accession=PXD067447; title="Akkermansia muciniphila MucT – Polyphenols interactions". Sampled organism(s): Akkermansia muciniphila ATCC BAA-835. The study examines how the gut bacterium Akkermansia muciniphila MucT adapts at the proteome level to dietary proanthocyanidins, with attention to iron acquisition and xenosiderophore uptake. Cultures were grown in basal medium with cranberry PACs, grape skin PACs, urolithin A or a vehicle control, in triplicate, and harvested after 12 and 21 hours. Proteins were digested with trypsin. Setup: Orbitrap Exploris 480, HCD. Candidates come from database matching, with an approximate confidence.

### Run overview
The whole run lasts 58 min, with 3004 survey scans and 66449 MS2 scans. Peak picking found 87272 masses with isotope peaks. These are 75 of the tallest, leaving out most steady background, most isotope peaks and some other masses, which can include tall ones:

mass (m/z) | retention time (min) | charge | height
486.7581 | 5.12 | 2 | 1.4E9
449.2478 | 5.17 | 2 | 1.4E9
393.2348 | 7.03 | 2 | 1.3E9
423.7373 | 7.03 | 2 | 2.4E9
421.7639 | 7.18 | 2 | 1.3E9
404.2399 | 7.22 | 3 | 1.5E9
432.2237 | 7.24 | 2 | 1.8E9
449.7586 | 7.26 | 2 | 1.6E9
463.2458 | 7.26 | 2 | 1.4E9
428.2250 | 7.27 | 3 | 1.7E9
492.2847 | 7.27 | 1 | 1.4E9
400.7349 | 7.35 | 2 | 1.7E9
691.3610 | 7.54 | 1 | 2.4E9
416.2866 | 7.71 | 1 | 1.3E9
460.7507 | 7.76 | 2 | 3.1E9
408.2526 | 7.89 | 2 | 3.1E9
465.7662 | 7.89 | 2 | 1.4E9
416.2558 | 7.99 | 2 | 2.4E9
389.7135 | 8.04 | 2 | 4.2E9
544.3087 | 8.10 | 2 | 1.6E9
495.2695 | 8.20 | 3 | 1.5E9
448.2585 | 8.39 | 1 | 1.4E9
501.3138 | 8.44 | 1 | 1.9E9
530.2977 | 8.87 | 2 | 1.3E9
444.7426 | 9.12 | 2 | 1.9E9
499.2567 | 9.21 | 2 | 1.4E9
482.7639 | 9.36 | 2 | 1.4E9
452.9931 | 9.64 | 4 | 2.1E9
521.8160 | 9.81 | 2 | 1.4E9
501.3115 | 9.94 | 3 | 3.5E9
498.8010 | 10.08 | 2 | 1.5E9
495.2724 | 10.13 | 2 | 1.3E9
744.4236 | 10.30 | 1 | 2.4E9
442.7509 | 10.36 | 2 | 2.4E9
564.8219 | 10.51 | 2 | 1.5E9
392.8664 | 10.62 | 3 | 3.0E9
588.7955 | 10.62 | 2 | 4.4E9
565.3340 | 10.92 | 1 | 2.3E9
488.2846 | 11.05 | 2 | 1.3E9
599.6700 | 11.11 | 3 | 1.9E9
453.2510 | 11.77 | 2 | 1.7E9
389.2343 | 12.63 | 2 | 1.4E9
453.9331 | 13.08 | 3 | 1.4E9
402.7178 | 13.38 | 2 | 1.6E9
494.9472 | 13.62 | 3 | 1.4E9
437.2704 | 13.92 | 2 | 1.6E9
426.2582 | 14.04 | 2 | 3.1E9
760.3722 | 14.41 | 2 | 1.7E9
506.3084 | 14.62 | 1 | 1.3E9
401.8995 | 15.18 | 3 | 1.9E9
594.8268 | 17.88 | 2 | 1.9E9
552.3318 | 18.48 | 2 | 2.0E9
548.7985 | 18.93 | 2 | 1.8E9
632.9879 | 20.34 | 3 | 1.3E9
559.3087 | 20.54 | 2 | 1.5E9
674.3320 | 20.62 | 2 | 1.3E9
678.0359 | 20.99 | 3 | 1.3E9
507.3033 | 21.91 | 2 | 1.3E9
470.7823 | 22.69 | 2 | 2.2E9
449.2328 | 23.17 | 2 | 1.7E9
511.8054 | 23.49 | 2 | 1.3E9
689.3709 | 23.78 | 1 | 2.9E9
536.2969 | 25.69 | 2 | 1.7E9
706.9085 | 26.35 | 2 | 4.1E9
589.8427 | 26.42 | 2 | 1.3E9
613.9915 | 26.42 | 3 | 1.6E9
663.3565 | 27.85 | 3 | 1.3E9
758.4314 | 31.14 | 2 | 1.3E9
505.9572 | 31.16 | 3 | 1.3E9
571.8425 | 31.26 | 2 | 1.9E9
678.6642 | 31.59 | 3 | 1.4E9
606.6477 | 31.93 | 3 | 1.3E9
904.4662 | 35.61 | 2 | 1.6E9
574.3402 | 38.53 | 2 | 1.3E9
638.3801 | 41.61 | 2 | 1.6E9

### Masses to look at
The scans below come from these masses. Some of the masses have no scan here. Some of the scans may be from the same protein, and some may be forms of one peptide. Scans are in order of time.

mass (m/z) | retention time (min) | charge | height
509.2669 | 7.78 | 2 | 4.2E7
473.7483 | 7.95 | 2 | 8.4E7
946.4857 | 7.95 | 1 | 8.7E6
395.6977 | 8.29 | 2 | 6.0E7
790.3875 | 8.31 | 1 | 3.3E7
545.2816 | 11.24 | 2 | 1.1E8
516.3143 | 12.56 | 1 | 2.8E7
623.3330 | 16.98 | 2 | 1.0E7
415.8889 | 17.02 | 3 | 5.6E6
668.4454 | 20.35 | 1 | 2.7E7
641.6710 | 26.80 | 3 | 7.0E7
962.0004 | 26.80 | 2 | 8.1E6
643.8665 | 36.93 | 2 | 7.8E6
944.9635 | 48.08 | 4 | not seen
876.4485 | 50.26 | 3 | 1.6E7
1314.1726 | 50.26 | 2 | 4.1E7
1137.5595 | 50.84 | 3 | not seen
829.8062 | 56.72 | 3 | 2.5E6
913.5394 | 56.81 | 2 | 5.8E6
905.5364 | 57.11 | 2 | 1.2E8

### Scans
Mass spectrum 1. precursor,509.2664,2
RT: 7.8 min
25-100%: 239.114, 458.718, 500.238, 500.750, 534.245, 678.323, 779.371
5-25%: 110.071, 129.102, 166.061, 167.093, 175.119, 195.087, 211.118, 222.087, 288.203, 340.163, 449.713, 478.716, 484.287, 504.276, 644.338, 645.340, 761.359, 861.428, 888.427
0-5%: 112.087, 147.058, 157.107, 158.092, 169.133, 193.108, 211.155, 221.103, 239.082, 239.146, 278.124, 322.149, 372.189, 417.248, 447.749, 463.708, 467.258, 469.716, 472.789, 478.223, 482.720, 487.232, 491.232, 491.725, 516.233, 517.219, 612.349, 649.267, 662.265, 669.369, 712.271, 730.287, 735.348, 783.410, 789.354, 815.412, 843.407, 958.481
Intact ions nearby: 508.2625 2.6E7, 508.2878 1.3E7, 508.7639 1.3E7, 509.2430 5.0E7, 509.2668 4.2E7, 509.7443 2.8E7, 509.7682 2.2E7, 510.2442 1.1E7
Sequences that fit: {"RVIDQGC(+71.04)R": "75%"}
Protein: 3-isopropylmalate dehydrogenase (leuB, B2UQ84), if the peptide is right
Peak identities:
m/z 112.087: immonium R-NH3
m/z 157.107: y1-H2O
m/z 158.092: y1-NH3
m/z 175.119: y1
m/z 239.146: b2-NH3
m/z 467.258: b4-NH3
m/z 484.287: b4
m/z 500.750: p-NH3++
m/z 516.233: y4-H2O
m/z 517.219: y4-NH3
m/z 534.245: y4
m/z 612.349: b5
m/z 649.267: y5
m/z 669.369: b6
m/z 843.407: b7
m/z 861.428: y7

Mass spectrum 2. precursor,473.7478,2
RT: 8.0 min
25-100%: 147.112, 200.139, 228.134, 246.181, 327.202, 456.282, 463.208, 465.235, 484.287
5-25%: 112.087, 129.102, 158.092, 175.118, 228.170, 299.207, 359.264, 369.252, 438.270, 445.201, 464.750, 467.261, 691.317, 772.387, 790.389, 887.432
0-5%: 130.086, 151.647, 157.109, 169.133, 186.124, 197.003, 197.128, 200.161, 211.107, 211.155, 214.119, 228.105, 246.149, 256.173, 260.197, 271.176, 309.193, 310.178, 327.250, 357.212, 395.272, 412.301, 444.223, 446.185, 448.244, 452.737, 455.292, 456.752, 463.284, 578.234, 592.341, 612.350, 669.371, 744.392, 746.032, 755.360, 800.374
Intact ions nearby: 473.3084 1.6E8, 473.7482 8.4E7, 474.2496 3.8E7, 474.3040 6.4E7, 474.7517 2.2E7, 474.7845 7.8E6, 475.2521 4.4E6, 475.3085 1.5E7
Sequences that fit: {"RVIDQGCR": "99%"}
Protein: 3-isopropylmalate dehydrogenase (leuB, B2UQ84)
Peak identities:
m/z 112.087: immonium R-NH3
m/z 157.109: y1-H2O
m/z 158.092: y1-NH3
m/z 175.118: y1
m/z 256.173: b2
m/z 446.185: y4-NH3
m/z 463.208: y4
m/z 464.750: p-H2O++
m/z 465.235: p-NH3++
m/z 467.261: b4-NH3
m/z 484.287: b4
m/z 578.234: y5
m/z 612.350: b5
m/z 669.371: b6
m/z 691.317: y6
m/z 755.360: b7-NH3
m/z 772.387: b7
m/z 790.389: y7

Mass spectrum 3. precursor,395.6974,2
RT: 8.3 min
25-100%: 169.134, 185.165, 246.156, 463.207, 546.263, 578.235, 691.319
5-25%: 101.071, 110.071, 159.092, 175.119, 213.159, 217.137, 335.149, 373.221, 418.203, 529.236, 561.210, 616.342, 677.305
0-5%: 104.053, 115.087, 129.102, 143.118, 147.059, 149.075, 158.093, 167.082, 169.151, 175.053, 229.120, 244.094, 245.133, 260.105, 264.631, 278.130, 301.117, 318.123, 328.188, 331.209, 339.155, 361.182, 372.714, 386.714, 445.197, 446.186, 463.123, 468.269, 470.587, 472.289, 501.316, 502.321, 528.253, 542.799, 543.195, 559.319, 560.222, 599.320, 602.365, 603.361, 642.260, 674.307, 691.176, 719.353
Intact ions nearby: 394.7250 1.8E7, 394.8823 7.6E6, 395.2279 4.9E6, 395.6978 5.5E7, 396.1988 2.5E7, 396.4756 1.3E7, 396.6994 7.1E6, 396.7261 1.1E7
Against scan 2, this peptide measures about 156.10 Da lighter. The peaks in common include scan 2's y1, y4, y5 and y6. Shifted by that mass: that scan's b4 to 328.188 (b3 here).
Sequences that fit: {"VIDQGCR": "99%"}
Protein: 3-isopropylmalate dehydrogenase (leuB, B2UQ84)
Peak identities:
m/z 101.071: immonium Q
m/z 158.093: y1-NH3
m/z 175.119: y1
m/z 185.165: a2
m/z 213.159: b2
m/z 229.120: int(ID)
m/z 244.094: int(DQ)
m/z 278.130: y2
m/z 318.123: y3-NH3
m/z 328.188: b3
m/z 335.149: y3
m/z 445.197: y4-H2O
m/z 446.186: y4-NH3
m/z 463.207: y4
m/z 560.222: y5-H2O
m/z 561.210: y5-NH3
m/z 578.235: y5
m/z 691.319: y6

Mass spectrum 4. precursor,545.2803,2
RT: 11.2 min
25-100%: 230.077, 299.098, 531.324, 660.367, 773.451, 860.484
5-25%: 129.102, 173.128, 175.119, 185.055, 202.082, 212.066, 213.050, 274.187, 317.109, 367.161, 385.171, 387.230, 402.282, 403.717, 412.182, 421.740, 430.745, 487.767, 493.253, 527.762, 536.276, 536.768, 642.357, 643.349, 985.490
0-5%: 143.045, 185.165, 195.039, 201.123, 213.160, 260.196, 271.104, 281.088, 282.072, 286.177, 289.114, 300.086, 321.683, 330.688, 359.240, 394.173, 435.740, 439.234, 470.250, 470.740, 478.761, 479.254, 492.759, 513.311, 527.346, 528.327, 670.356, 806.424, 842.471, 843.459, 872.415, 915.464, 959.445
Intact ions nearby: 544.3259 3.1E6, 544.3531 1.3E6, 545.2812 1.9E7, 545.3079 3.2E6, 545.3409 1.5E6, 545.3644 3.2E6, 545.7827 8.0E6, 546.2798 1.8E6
Sequences that fit: {"TAADAIDSAVR": "85%"}
Protein: 3-isopropylmalate dehydrogenase (leuB, B2UQ84)
Peak identities:
m/z 175.119: y1
m/z 274.187: y2
m/z 321.683: y6-H2O++
m/z 330.688: y6++
m/z 412.182: b5-H2O
m/z 536.276: p-H2O++
m/z 536.768: p-NH3++
m/z 642.357: y6-H2O
m/z 643.349: y6-NH3
m/z 660.367: y6

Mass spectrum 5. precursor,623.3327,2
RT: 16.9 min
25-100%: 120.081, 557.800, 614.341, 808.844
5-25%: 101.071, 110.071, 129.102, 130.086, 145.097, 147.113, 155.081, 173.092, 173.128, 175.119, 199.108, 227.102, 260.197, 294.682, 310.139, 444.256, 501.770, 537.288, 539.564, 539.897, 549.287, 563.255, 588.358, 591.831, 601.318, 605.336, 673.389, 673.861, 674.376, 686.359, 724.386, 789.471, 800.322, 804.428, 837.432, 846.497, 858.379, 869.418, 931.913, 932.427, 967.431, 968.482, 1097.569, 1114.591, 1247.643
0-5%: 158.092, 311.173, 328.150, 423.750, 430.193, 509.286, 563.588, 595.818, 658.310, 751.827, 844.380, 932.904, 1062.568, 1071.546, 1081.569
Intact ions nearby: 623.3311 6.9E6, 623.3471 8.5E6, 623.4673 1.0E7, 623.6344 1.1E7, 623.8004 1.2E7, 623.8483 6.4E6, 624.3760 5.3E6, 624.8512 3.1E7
Sequences that fit: {"TAADAIDSAVRR": "90%"}
Protein: 3-isopropylmalate dehydrogenase (leuB, B2UQ84)
Peak identities:
m/z 145.097: a2
m/z 155.081: b2-H2O
m/z 158.092: y1-NH3
m/z 173.092: b2
m/z 175.119: y1
m/z 430.193: b5
m/z 444.256: y8++
m/z 501.770: y9++
m/z 537.288: y10++
m/z 588.358: y5
m/z 658.310: b7
m/z 686.359: y6-NH3
m/z 1071.546: b11

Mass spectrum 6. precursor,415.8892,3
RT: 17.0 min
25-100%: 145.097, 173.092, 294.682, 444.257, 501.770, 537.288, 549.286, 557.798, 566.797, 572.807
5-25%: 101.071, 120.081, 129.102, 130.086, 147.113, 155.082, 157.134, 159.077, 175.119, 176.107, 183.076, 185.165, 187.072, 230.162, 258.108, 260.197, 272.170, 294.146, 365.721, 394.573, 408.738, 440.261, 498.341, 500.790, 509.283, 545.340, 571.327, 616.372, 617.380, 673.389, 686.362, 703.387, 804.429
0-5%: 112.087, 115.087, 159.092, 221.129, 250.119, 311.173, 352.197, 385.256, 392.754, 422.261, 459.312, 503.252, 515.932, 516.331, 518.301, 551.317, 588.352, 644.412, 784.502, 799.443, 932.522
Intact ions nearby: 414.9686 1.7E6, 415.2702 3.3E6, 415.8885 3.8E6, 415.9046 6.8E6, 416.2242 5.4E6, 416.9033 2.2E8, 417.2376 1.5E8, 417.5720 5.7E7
The same neutral mass as scan 5, at another charge and at about the same time. Recurring here: scan 5's b2, y1, y5, y8++, y9++ and y10++.
Sequences that fit: {"TAADAIDSAVRR": "99%"}
Protein: 3-isopropylmalate dehydrogenase (leuB, B2UQ84)
Peak identities:
m/z 112.087: immonium R-NH3
m/z 145.097: a2
m/z 155.082: b2-H2O
m/z 159.077: int(SA)
m/z 173.092: b2
m/z 175.119: y1
m/z 187.072: int(AD)
m/z 258.108: int(AAD)
m/z 294.682: y5++
m/z 352.197: y6++
m/z 408.738: y7++
m/z 444.257: y8++
m/z 501.770: y9++
m/z 537.288: y10++
m/z 571.327: y5-NH3
m/z 572.807: y11++
m/z 588.352: y5
m/z 686.362: y6-NH3
m/z 703.387: y6
m/z 799.443: y7-NH3

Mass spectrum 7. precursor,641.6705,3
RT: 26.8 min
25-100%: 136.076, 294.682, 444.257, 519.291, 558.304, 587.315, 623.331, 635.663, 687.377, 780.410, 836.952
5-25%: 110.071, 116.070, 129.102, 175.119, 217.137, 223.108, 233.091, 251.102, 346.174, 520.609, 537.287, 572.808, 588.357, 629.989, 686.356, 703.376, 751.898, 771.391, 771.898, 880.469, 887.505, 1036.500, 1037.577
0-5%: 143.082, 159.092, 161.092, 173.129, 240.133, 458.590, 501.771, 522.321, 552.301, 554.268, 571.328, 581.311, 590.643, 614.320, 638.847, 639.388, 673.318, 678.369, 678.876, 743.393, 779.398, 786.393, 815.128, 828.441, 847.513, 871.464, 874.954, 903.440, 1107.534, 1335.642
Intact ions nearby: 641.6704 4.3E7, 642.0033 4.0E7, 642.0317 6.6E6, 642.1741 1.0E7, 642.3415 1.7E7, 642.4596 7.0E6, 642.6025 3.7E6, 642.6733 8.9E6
Against scan 5, the neutral mass is about 677.34 Da heavier. The peaks in common include scan 5's y1, y5, y8++, y9++ and y10++. Shifted by that mass: that scan's b5 to 1107.534 (b11 here), b7 to 1335.642 (b13 here).
Sequences that fit: {"YSLGEKTAADAIDSAVRR": "99%"}
Protein: 3-isopropylmalate dehydrogenase (leuB, B2UQ84)
Peak identities:
m/z 136.076: immonium Y
m/z 143.082: int(AA)
m/z 175.119: y1
m/z 223.108: a2
m/z 233.091: b2-H2O
m/z 251.102: b2
m/z 294.682: y5++
m/z 346.174: b3-H2O
m/z 444.257: y8++
m/z 501.771: y9++
m/z 520.609: y15+++
m/z 537.287: y10++
m/z 554.268: b11++
m/z 558.304: y16+++
m/z 571.328: y5-NH3
m/z 572.808: y11++
m/z 587.315: y17+++
m/z 588.357: y5
m/z 614.320: y12-H2O++
m/z 623.331: y12++
m/z 635.663: p-H2O+++
m/z 678.369: y13-H2O++
m/z 678.876: y13-H2O++ iso1
m/z 686.356: y6-NH3
m/z 687.377: y13++
m/z 743.393: y14-NH3++
m/z 751.898: y14++
m/z 771.898: y15-NH3++
m/z 779.398: b7
m/z 780.410: y15++
m/z 828.441: y16-NH3++
m/z 836.952: y16++
m/z 871.464: y17-H2O++
m/z 880.469: y17++
m/z 887.505: y8
m/z 1036.500: b10
m/z 1107.534: b11
m/z 1335.642: b13

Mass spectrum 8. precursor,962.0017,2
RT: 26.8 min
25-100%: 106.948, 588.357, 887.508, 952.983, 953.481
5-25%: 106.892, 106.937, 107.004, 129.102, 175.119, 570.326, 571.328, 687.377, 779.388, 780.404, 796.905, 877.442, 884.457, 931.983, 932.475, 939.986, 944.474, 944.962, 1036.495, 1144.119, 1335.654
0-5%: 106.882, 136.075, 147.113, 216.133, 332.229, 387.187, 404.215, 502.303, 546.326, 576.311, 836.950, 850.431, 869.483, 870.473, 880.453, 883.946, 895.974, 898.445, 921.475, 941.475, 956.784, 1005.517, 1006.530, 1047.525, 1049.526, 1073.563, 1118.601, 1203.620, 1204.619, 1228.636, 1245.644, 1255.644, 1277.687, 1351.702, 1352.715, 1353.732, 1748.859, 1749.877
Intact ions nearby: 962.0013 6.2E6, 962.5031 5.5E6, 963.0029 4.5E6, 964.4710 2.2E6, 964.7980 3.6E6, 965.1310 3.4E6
The same neutral mass as scan 7, at another charge and at about the same time. Shared peaks include that scan's b13, y1, y5, y8, y13++, y15++, y16++ and y17++.
Sequences that fit: {"YSLGEKTAADAIDSAVRR": "99%"}
Protein: 3-isopropylmalate dehydrogenase (leuB, B2UQ84)
Peak identities:
m/z 136.075: immonium Y
m/z 175.119: y1
m/z 387.187: int(SLGE)
m/z 571.328: y5-NH3
m/z 588.357: y5
m/z 687.377: y13++
m/z 779.388: b7
m/z 780.404: y15++
m/z 796.905: b16++
m/z 836.950: y16++
m/z 850.431: b8
m/z 869.483: y8-H2O
m/z 870.473: y8-NH3
m/z 880.453: y17++
m/z 887.508: y8
m/z 921.475: b9
m/z 952.983: p-H2O++
m/z 953.481: p-NH3++
m/z 1036.495: b10
m/z 1073.563: y10
m/z 1228.636: y12-NH3
m/z 1245.644: y12
m/z 1335.654: b13
m/z 1748.859: b17
m/z 1749.877: b17 iso1

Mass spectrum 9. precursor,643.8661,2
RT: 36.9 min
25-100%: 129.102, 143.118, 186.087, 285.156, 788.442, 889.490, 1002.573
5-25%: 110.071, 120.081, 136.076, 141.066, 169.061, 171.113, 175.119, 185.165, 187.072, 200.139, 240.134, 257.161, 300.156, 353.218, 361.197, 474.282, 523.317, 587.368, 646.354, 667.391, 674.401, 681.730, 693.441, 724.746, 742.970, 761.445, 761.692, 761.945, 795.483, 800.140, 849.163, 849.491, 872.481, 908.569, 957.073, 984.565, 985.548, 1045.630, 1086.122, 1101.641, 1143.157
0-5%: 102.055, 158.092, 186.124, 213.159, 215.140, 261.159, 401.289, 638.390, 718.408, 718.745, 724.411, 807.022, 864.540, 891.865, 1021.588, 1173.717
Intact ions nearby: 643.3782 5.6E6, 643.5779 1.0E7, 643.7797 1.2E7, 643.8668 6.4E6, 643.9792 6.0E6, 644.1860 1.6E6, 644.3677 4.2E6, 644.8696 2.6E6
Sequences that fit: {"ANVLTNSLLWR": "99%"}
Protein: 3-isopropylmalate dehydrogenase (leuB, B2UQ84)
Peak identities:
m/z 158.092: a2
m/z 169.061: b2-NH3
m/z 175.119: y1
m/z 185.165: int(VL-CO)
m/z 186.087: b2
m/z 213.159: int(VL)
m/z 215.140: int(LT)
m/z 257.161: a3
m/z 285.156: b3
m/z 361.197: y2
m/z 474.282: y3
m/z 587.368: y4
m/z 674.401: y5
m/z 788.442: y6
m/z 889.490: y7
m/z 984.565: y8-H2O
m/z 985.548: y8-NH3
m/z 1002.573: y8
m/z 1101.641: y9

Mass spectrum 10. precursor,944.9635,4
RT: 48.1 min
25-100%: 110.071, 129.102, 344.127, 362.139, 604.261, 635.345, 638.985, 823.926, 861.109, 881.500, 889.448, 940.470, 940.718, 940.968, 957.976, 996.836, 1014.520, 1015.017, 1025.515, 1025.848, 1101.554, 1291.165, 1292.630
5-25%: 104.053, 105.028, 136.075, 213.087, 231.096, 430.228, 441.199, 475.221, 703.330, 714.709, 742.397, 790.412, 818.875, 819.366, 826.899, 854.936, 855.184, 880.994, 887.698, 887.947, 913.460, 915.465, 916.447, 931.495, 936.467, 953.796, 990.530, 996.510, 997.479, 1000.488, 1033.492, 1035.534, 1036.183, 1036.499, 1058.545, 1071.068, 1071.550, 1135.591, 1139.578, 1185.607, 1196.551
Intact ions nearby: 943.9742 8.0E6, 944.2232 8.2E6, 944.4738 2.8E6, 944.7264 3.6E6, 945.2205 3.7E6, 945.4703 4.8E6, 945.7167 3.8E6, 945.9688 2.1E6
Sequences that fit: {"ETMIEVSKDYPDVELLHMYVDNAAMQLVRNPR": "99%"}
Protein: 3-isopropylmalate dehydrogenase (leuB, B2UQ84)
Peak identities:
m/z 104.053: immonium M
m/z 110.071: immonium H
m/z 136.075: immonium Y
m/z 213.087: b2-H2O
m/z 231.096: b2
m/z 344.127: b3-H2O
m/z 362.139: b3
m/z 430.228: int(VSKD)
m/z 441.199: int(PDVE)
m/z 475.221: b4
m/z 604.261: b5
m/z 635.345: y11++
m/z 638.985: y16+++
m/z 703.330: b6
m/z 742.397: y13++
m/z 790.412: y20+++
m/z 818.875: b14++
m/z 823.926: y14++
m/z 861.109: y22+++
m/z 889.448: y15++
m/z 915.465: y23+++
m/z 940.470: p-H2O++++
m/z 940.718: p-NH3++++
m/z 940.968: p-NH3++++ iso1
m/z 953.796: y24+++
m/z 957.976: y16++
m/z 996.510: y25+++
m/z 996.836: y25+++ iso1
m/z 1000.488: b17++
m/z 1014.520: y17++
m/z 1015.017: y17++ iso1
m/z 1025.515: y26+++
m/z 1025.848: y26+++ iso1
m/z 1033.492: b9
m/z 1058.545: y27+++
m/z 1071.068: y18++
m/z 1101.554: y28+++
m/z 1135.591: y19++
m/z 1196.551: b10
m/z 1291.165: y22++

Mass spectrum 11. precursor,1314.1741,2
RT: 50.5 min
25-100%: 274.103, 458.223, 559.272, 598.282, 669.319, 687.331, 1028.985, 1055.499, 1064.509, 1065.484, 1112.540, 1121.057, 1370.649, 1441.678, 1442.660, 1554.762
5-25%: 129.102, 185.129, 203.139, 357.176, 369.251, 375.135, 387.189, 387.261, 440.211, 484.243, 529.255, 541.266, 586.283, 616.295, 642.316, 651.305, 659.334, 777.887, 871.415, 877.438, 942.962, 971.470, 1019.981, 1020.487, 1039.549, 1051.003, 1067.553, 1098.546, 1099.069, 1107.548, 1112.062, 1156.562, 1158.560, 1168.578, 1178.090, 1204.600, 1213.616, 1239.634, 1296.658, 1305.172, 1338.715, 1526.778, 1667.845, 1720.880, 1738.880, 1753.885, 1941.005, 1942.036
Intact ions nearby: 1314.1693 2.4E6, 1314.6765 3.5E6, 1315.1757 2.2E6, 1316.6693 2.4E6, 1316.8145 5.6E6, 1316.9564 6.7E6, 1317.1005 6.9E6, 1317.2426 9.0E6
Sequences that fit: {"TGDLATGAPGEIRVNTAEMGDAIIAAL": "98%"}
Protein: 3-isopropylmalate dehydrogenase (leuB, B2UQ84)
Peak identities:
m/z 185.129: y2-H2O
m/z 203.139: y2
m/z 274.103: b3
m/z 357.176: int(GDLA)
m/z 369.251: y4-H2O
m/z 375.135: int(MGDA)
m/z 387.189: b4
m/z 387.261: y4
m/z 440.211: b5-H2O
m/z 458.223: b5
m/z 541.266: b6-H2O
m/z 559.272: b6
m/z 598.282: b7-H2O
m/z 616.295: b7
m/z 659.334: a8
m/z 669.319: b8-H2O
m/z 687.331: b8
m/z 877.438: b18++
m/z 942.962: b19++
m/z 971.470: b20++
m/z 1019.981: b21-H2O++
m/z 1020.487: b21-H2O++ iso1
m/z 1028.985: b21++
m/z 1055.499: b22-H2O++
m/z 1064.509: b22++
m/z 1112.540: b23-NH3++
m/z 1121.057: b23++
m/z 1168.578: b24-H2O++
m/z 1204.600: b25-NH3++
m/z 1239.634: b13
m/z 1305.172: p-H2O++
m/z 1338.715: b14
m/z 1753.885: b18
m/z 1941.005: y19

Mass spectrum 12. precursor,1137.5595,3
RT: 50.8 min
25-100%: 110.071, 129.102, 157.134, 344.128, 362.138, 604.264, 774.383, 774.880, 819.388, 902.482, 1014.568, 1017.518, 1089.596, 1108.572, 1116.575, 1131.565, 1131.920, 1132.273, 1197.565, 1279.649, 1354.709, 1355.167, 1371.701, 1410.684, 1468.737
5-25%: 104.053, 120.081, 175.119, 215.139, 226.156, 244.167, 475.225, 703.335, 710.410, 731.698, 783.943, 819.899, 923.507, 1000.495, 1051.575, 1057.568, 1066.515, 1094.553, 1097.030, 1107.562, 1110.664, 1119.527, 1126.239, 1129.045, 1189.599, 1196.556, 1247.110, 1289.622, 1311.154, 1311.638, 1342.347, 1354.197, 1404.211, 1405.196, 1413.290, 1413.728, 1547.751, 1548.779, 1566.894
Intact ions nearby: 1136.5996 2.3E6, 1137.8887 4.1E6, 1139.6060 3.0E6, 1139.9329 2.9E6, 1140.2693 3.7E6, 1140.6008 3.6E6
Sequences that fit: {"ETMIEVSKDYPDVELLHMYVDNAAMQLVR with an M+1 precursor": "90%"}
Protein: 3-isopropylmalate dehydrogenase (leuB, B2UQ84)
Peak identities:
m/z 104.053: immonium M
m/z 110.071: immonium H
m/z 175.119: y1
m/z 344.128: b3-H2O
m/z 362.138: b3
m/z 475.225: b4
m/z 604.264: b5
m/z 703.335: b6
m/z 774.383: y13++
m/z 774.880: y13++ iso1
m/z 902.482: y8
m/z 1000.495: b17++
m/z 1017.518: y9
m/z 1107.562: y19++
m/z 1116.575: y10
m/z 1131.565: p-NH3+++
m/z 1196.556: b10
m/z 1197.565: b10 iso1
m/z 1279.649: y11
m/z 1410.684: y12
m/z 1547.751: y13

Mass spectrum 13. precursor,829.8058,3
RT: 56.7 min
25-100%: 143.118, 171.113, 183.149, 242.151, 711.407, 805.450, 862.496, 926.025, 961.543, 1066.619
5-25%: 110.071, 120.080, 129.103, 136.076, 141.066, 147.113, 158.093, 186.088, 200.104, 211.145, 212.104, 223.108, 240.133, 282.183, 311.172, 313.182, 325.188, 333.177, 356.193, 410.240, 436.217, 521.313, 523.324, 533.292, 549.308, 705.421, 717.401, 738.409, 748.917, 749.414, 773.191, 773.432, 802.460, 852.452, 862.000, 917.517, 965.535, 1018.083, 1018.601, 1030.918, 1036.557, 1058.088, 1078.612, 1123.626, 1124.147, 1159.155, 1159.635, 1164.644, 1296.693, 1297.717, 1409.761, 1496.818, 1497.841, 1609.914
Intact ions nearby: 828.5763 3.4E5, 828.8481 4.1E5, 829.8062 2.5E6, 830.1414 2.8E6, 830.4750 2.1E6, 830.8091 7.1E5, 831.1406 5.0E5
Sequences that fit: {"GIANPIAQILSLSMLLRYSLGEK": "99%"}
Protein: 3-isopropylmalate dehydrogenase (leuB, B2UQ84)
Peak identities:
m/z 129.103: y1-H2O
m/z 136.076: immonium Y
m/z 143.118: a2
m/z 147.113: y1
m/z 158.093: int(AN-CO)
m/z 171.113: b2
m/z 183.149: int(PI-CO)
m/z 186.088: int(AN)
m/z 200.104: int(AQ)
m/z 211.145: int(PI)
m/z 212.104: int(NP)
m/z 242.151: b3
m/z 282.183: int(PIA)
m/z 325.188: int(NPI)
m/z 333.177: y3
m/z 356.193: b4
m/z 410.240: int(PIAQ)
m/z 436.217: b5-NH3
m/z 523.324: int(PIAQI)
m/z 533.292: y5
m/z 549.308: b6-NH3
m/z 748.917: y13++
m/z 749.414: y13++ iso1
m/z 805.450: y14++
m/z 852.452: y7
m/z 862.000: y15++
m/z 862.496: y15++ iso1
m/z 917.517: y16-NH3++
m/z 926.025: y16++
m/z 961.543: y17++
m/z 965.535: y8
m/z 1018.083: y18++
m/z 1058.088: y19-NH3++
m/z 1066.619: y19++
m/z 1078.612: b11
m/z 1123.626: y20++
m/z 1159.155: y21++
m/z 1296.693: y11
m/z 1409.761: b14
m/z 1496.818: y13
m/z 1609.914: y14

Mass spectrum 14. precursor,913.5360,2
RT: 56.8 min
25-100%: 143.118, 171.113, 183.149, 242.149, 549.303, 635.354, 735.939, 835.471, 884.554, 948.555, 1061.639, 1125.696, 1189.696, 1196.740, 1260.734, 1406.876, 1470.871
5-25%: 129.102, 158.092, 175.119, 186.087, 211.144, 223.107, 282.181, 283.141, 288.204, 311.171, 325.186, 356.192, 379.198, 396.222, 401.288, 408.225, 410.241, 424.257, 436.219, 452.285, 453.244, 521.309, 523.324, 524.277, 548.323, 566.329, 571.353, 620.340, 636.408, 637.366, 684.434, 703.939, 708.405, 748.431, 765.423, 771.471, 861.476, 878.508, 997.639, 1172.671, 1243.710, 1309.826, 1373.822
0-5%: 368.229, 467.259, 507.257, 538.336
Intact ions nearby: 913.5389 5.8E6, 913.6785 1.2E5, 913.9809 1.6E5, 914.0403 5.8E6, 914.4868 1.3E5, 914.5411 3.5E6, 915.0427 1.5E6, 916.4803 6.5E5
Against scan 13, the neutral mass is about 661.34 Da lighter. The peaks in common include scan 13's b2, b3 and b4. Moved by the same mass, divided by the ion's charge: scan 13's y11 to 635.354 (y5 here), y13 to 835.471 (y7 here), y14 to 948.555 (y8 here), y19++ to 735.939 (y13++ here).
Sequences that fit: {"GIANPIAQILSLSM(+15.99)LLR": "99%"}
Protein: 3-isopropylmalate dehydrogenase (leuB, B2UQ84)
Peak identities:
m/z 143.118: a2
m/z 158.092: y1-NH3
m/z 171.113: b2
m/z 175.119: y1
m/z 183.149: int(PI-CO)
m/z 186.087: int(AN)
m/z 211.144: int(PI)
m/z 242.149: b3
m/z 282.181: int(PIA)
m/z 283.141: int(ANP)
m/z 288.204: y2
m/z 325.186: int(NPI)
m/z 356.192: b4
m/z 396.222: int(IANP)
m/z 401.288: y3
m/z 410.241: int(PIAQ)
m/z 436.219: b5-NH3
m/z 453.244: b5
m/z 523.324: int(PIAQI)
m/z 538.336: a6
m/z 548.323: y4
m/z 549.303: b6-NH3
m/z 566.329: b6
m/z 571.353: y5-CH4SO
m/z 620.340: b7-NH3
m/z 635.354: y5
m/z 636.408: int(PIAQIL)
m/z 637.366: b7
m/z 703.939: y13-CH4SO++
m/z 735.939: y13++
m/z 748.431: y6
m/z 765.423: b8
m/z 771.471: y7-CH4SO
m/z 835.471: y7
m/z 861.476: b9-NH3
m/z 878.508: b9
m/z 884.554: y8-CH4SO
m/z 948.555: y8
m/z 997.639: y9-CH4SO
m/z 1061.639: y9
m/z 1125.696: y10-CH4SO
m/z 1172.671: y10-NH3
m/z 1189.696: y10
m/z 1196.740: y11-CH4SO
m/z 1243.710: y11-NH3
m/z 1260.734: y11
m/z 1309.826: y12-CH4SO
m/z 1373.822: y12
m/z 1406.876: y13-CH4SO
m/z 1470.871: y13

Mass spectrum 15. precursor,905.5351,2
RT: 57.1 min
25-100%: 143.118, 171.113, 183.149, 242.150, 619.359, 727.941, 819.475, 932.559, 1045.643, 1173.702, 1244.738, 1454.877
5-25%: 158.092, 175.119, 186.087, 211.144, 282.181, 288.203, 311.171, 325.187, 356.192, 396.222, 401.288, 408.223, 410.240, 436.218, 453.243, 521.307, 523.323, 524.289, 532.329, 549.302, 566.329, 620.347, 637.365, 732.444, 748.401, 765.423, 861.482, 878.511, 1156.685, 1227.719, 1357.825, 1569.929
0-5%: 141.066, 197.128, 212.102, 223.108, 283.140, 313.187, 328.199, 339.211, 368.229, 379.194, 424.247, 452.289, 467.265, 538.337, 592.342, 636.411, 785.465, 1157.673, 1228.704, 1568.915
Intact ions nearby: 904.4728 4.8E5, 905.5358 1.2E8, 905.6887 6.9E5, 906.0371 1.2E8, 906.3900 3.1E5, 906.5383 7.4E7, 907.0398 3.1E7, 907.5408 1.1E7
Relative to scan 14, the neutral mass is about 16.00 Da lighter. Shared peaks include scan 14's b5, b6, b7, b8, b9, y1, y2 and y3. Moved by the same mass: that scan's y4 to 532.329, y5 to 619.359, y6 to 732.444, y7 to 819.475, y8 to 932.559.
Sequences that fit: {"GIANPIAQILSLSMLLR": "99%"}
Protein: 3-isopropylmalate dehydrogenase (leuB, B2UQ84)
Peak identities:
m/z 143.118: a2
m/z 158.092: y1-NH3
m/z 171.113: b2
m/z 175.119: y1
m/z 183.149: int(PI-CO)
m/z 186.087: int(AN)
m/z 211.144: int(PI)
m/z 212.102: int(NP)
m/z 242.150: b3
m/z 282.181: int(PIA)
m/z 283.140: int(ANP)
m/z 288.203: y2
m/z 313.187: int(IAQ)
m/z 325.187: int(NPI)
m/z 328.199: a4
m/z 356.192: b4
m/z 396.222: int(IANP)
m/z 401.288: y3
m/z 410.240: int(PIAQ)
m/z 436.218: b5-NH3
m/z 453.243: b5
m/z 523.323: y9++
m/z 532.329: y4
m/z 538.337: a6
m/z 549.302: b6-NH3
m/z 566.329: b6
m/z 619.359: y5
m/z 636.411: int(PIAQIL)
m/z 637.365: b7
m/z 727.941: y13++
m/z 732.444: y6
m/z 748.401: b8-NH3
m/z 765.423: b8
m/z 819.475: y7
m/z 861.482: b9-NH3
m/z 878.511: b9
m/z 932.559: y8
m/z 1045.643: y9
m/z 1156.685: y10-NH3
m/z 1173.702: y10
m/z 1227.719: y11-NH3
m/z 1244.738: y11
m/z 1357.825: y12
m/z 1454.877: y13
m/z 1568.915: y14
m/z 1569.929: y14 iso1

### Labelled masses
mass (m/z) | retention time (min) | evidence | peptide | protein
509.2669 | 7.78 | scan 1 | RVIDQGC(+71.04)R (uncertain) | leuB, if the peptide is right
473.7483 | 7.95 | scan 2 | RVIDQGCR | leuB
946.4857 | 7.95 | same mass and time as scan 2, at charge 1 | RVIDQGCR | leuB
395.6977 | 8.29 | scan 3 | VIDQGCR | leuB
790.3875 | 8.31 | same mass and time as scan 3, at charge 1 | VIDQGCR | leuB
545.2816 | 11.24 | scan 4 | TAADAIDSAVR | leuB
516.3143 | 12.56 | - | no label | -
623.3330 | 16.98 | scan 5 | TAADAIDSAVRR | leuB
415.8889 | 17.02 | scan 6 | TAADAIDSAVRR | leuB
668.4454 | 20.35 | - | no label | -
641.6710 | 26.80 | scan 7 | YSLGEKTAADAIDSAVRR | leuB
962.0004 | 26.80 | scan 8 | YSLGEKTAADAIDSAVRR | leuB
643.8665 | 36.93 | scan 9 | ANVLTNSLLWR | leuB
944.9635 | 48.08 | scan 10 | ETMIEVSKDYPDVELLHMYVDNAAMQLVRNPR | leuB
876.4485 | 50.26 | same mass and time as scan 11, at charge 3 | TGDLATGAPGEIRVNTAEMGDAIIAAL | leuB
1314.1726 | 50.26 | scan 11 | TGDLATGAPGEIRVNTAEMGDAIIAAL | leuB
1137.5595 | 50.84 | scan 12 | ETMIEVSKDYPDVELLHMYVDNAAMQLVR with an M+1 precursor | leuB
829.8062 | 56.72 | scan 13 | GIANPIAQILSLSMLLRYSLGEK | leuB
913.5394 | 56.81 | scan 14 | GIANPIAQILSLSM(+15.99)LLR | leuB
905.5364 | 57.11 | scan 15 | GIANPIAQILSLSMLLR | leuB

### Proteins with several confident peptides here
- Scans 2, 3, 4, 5, 6, 7, 8, 9, 10, 11, 12, 13, 14 and 15: 11 peptides of 3-isopropylmalate dehydrogenase (leuB, B2UQ84). These scans cover residues 197-239 and 301-369 of its 369 residues. Scan 1 may belong here too.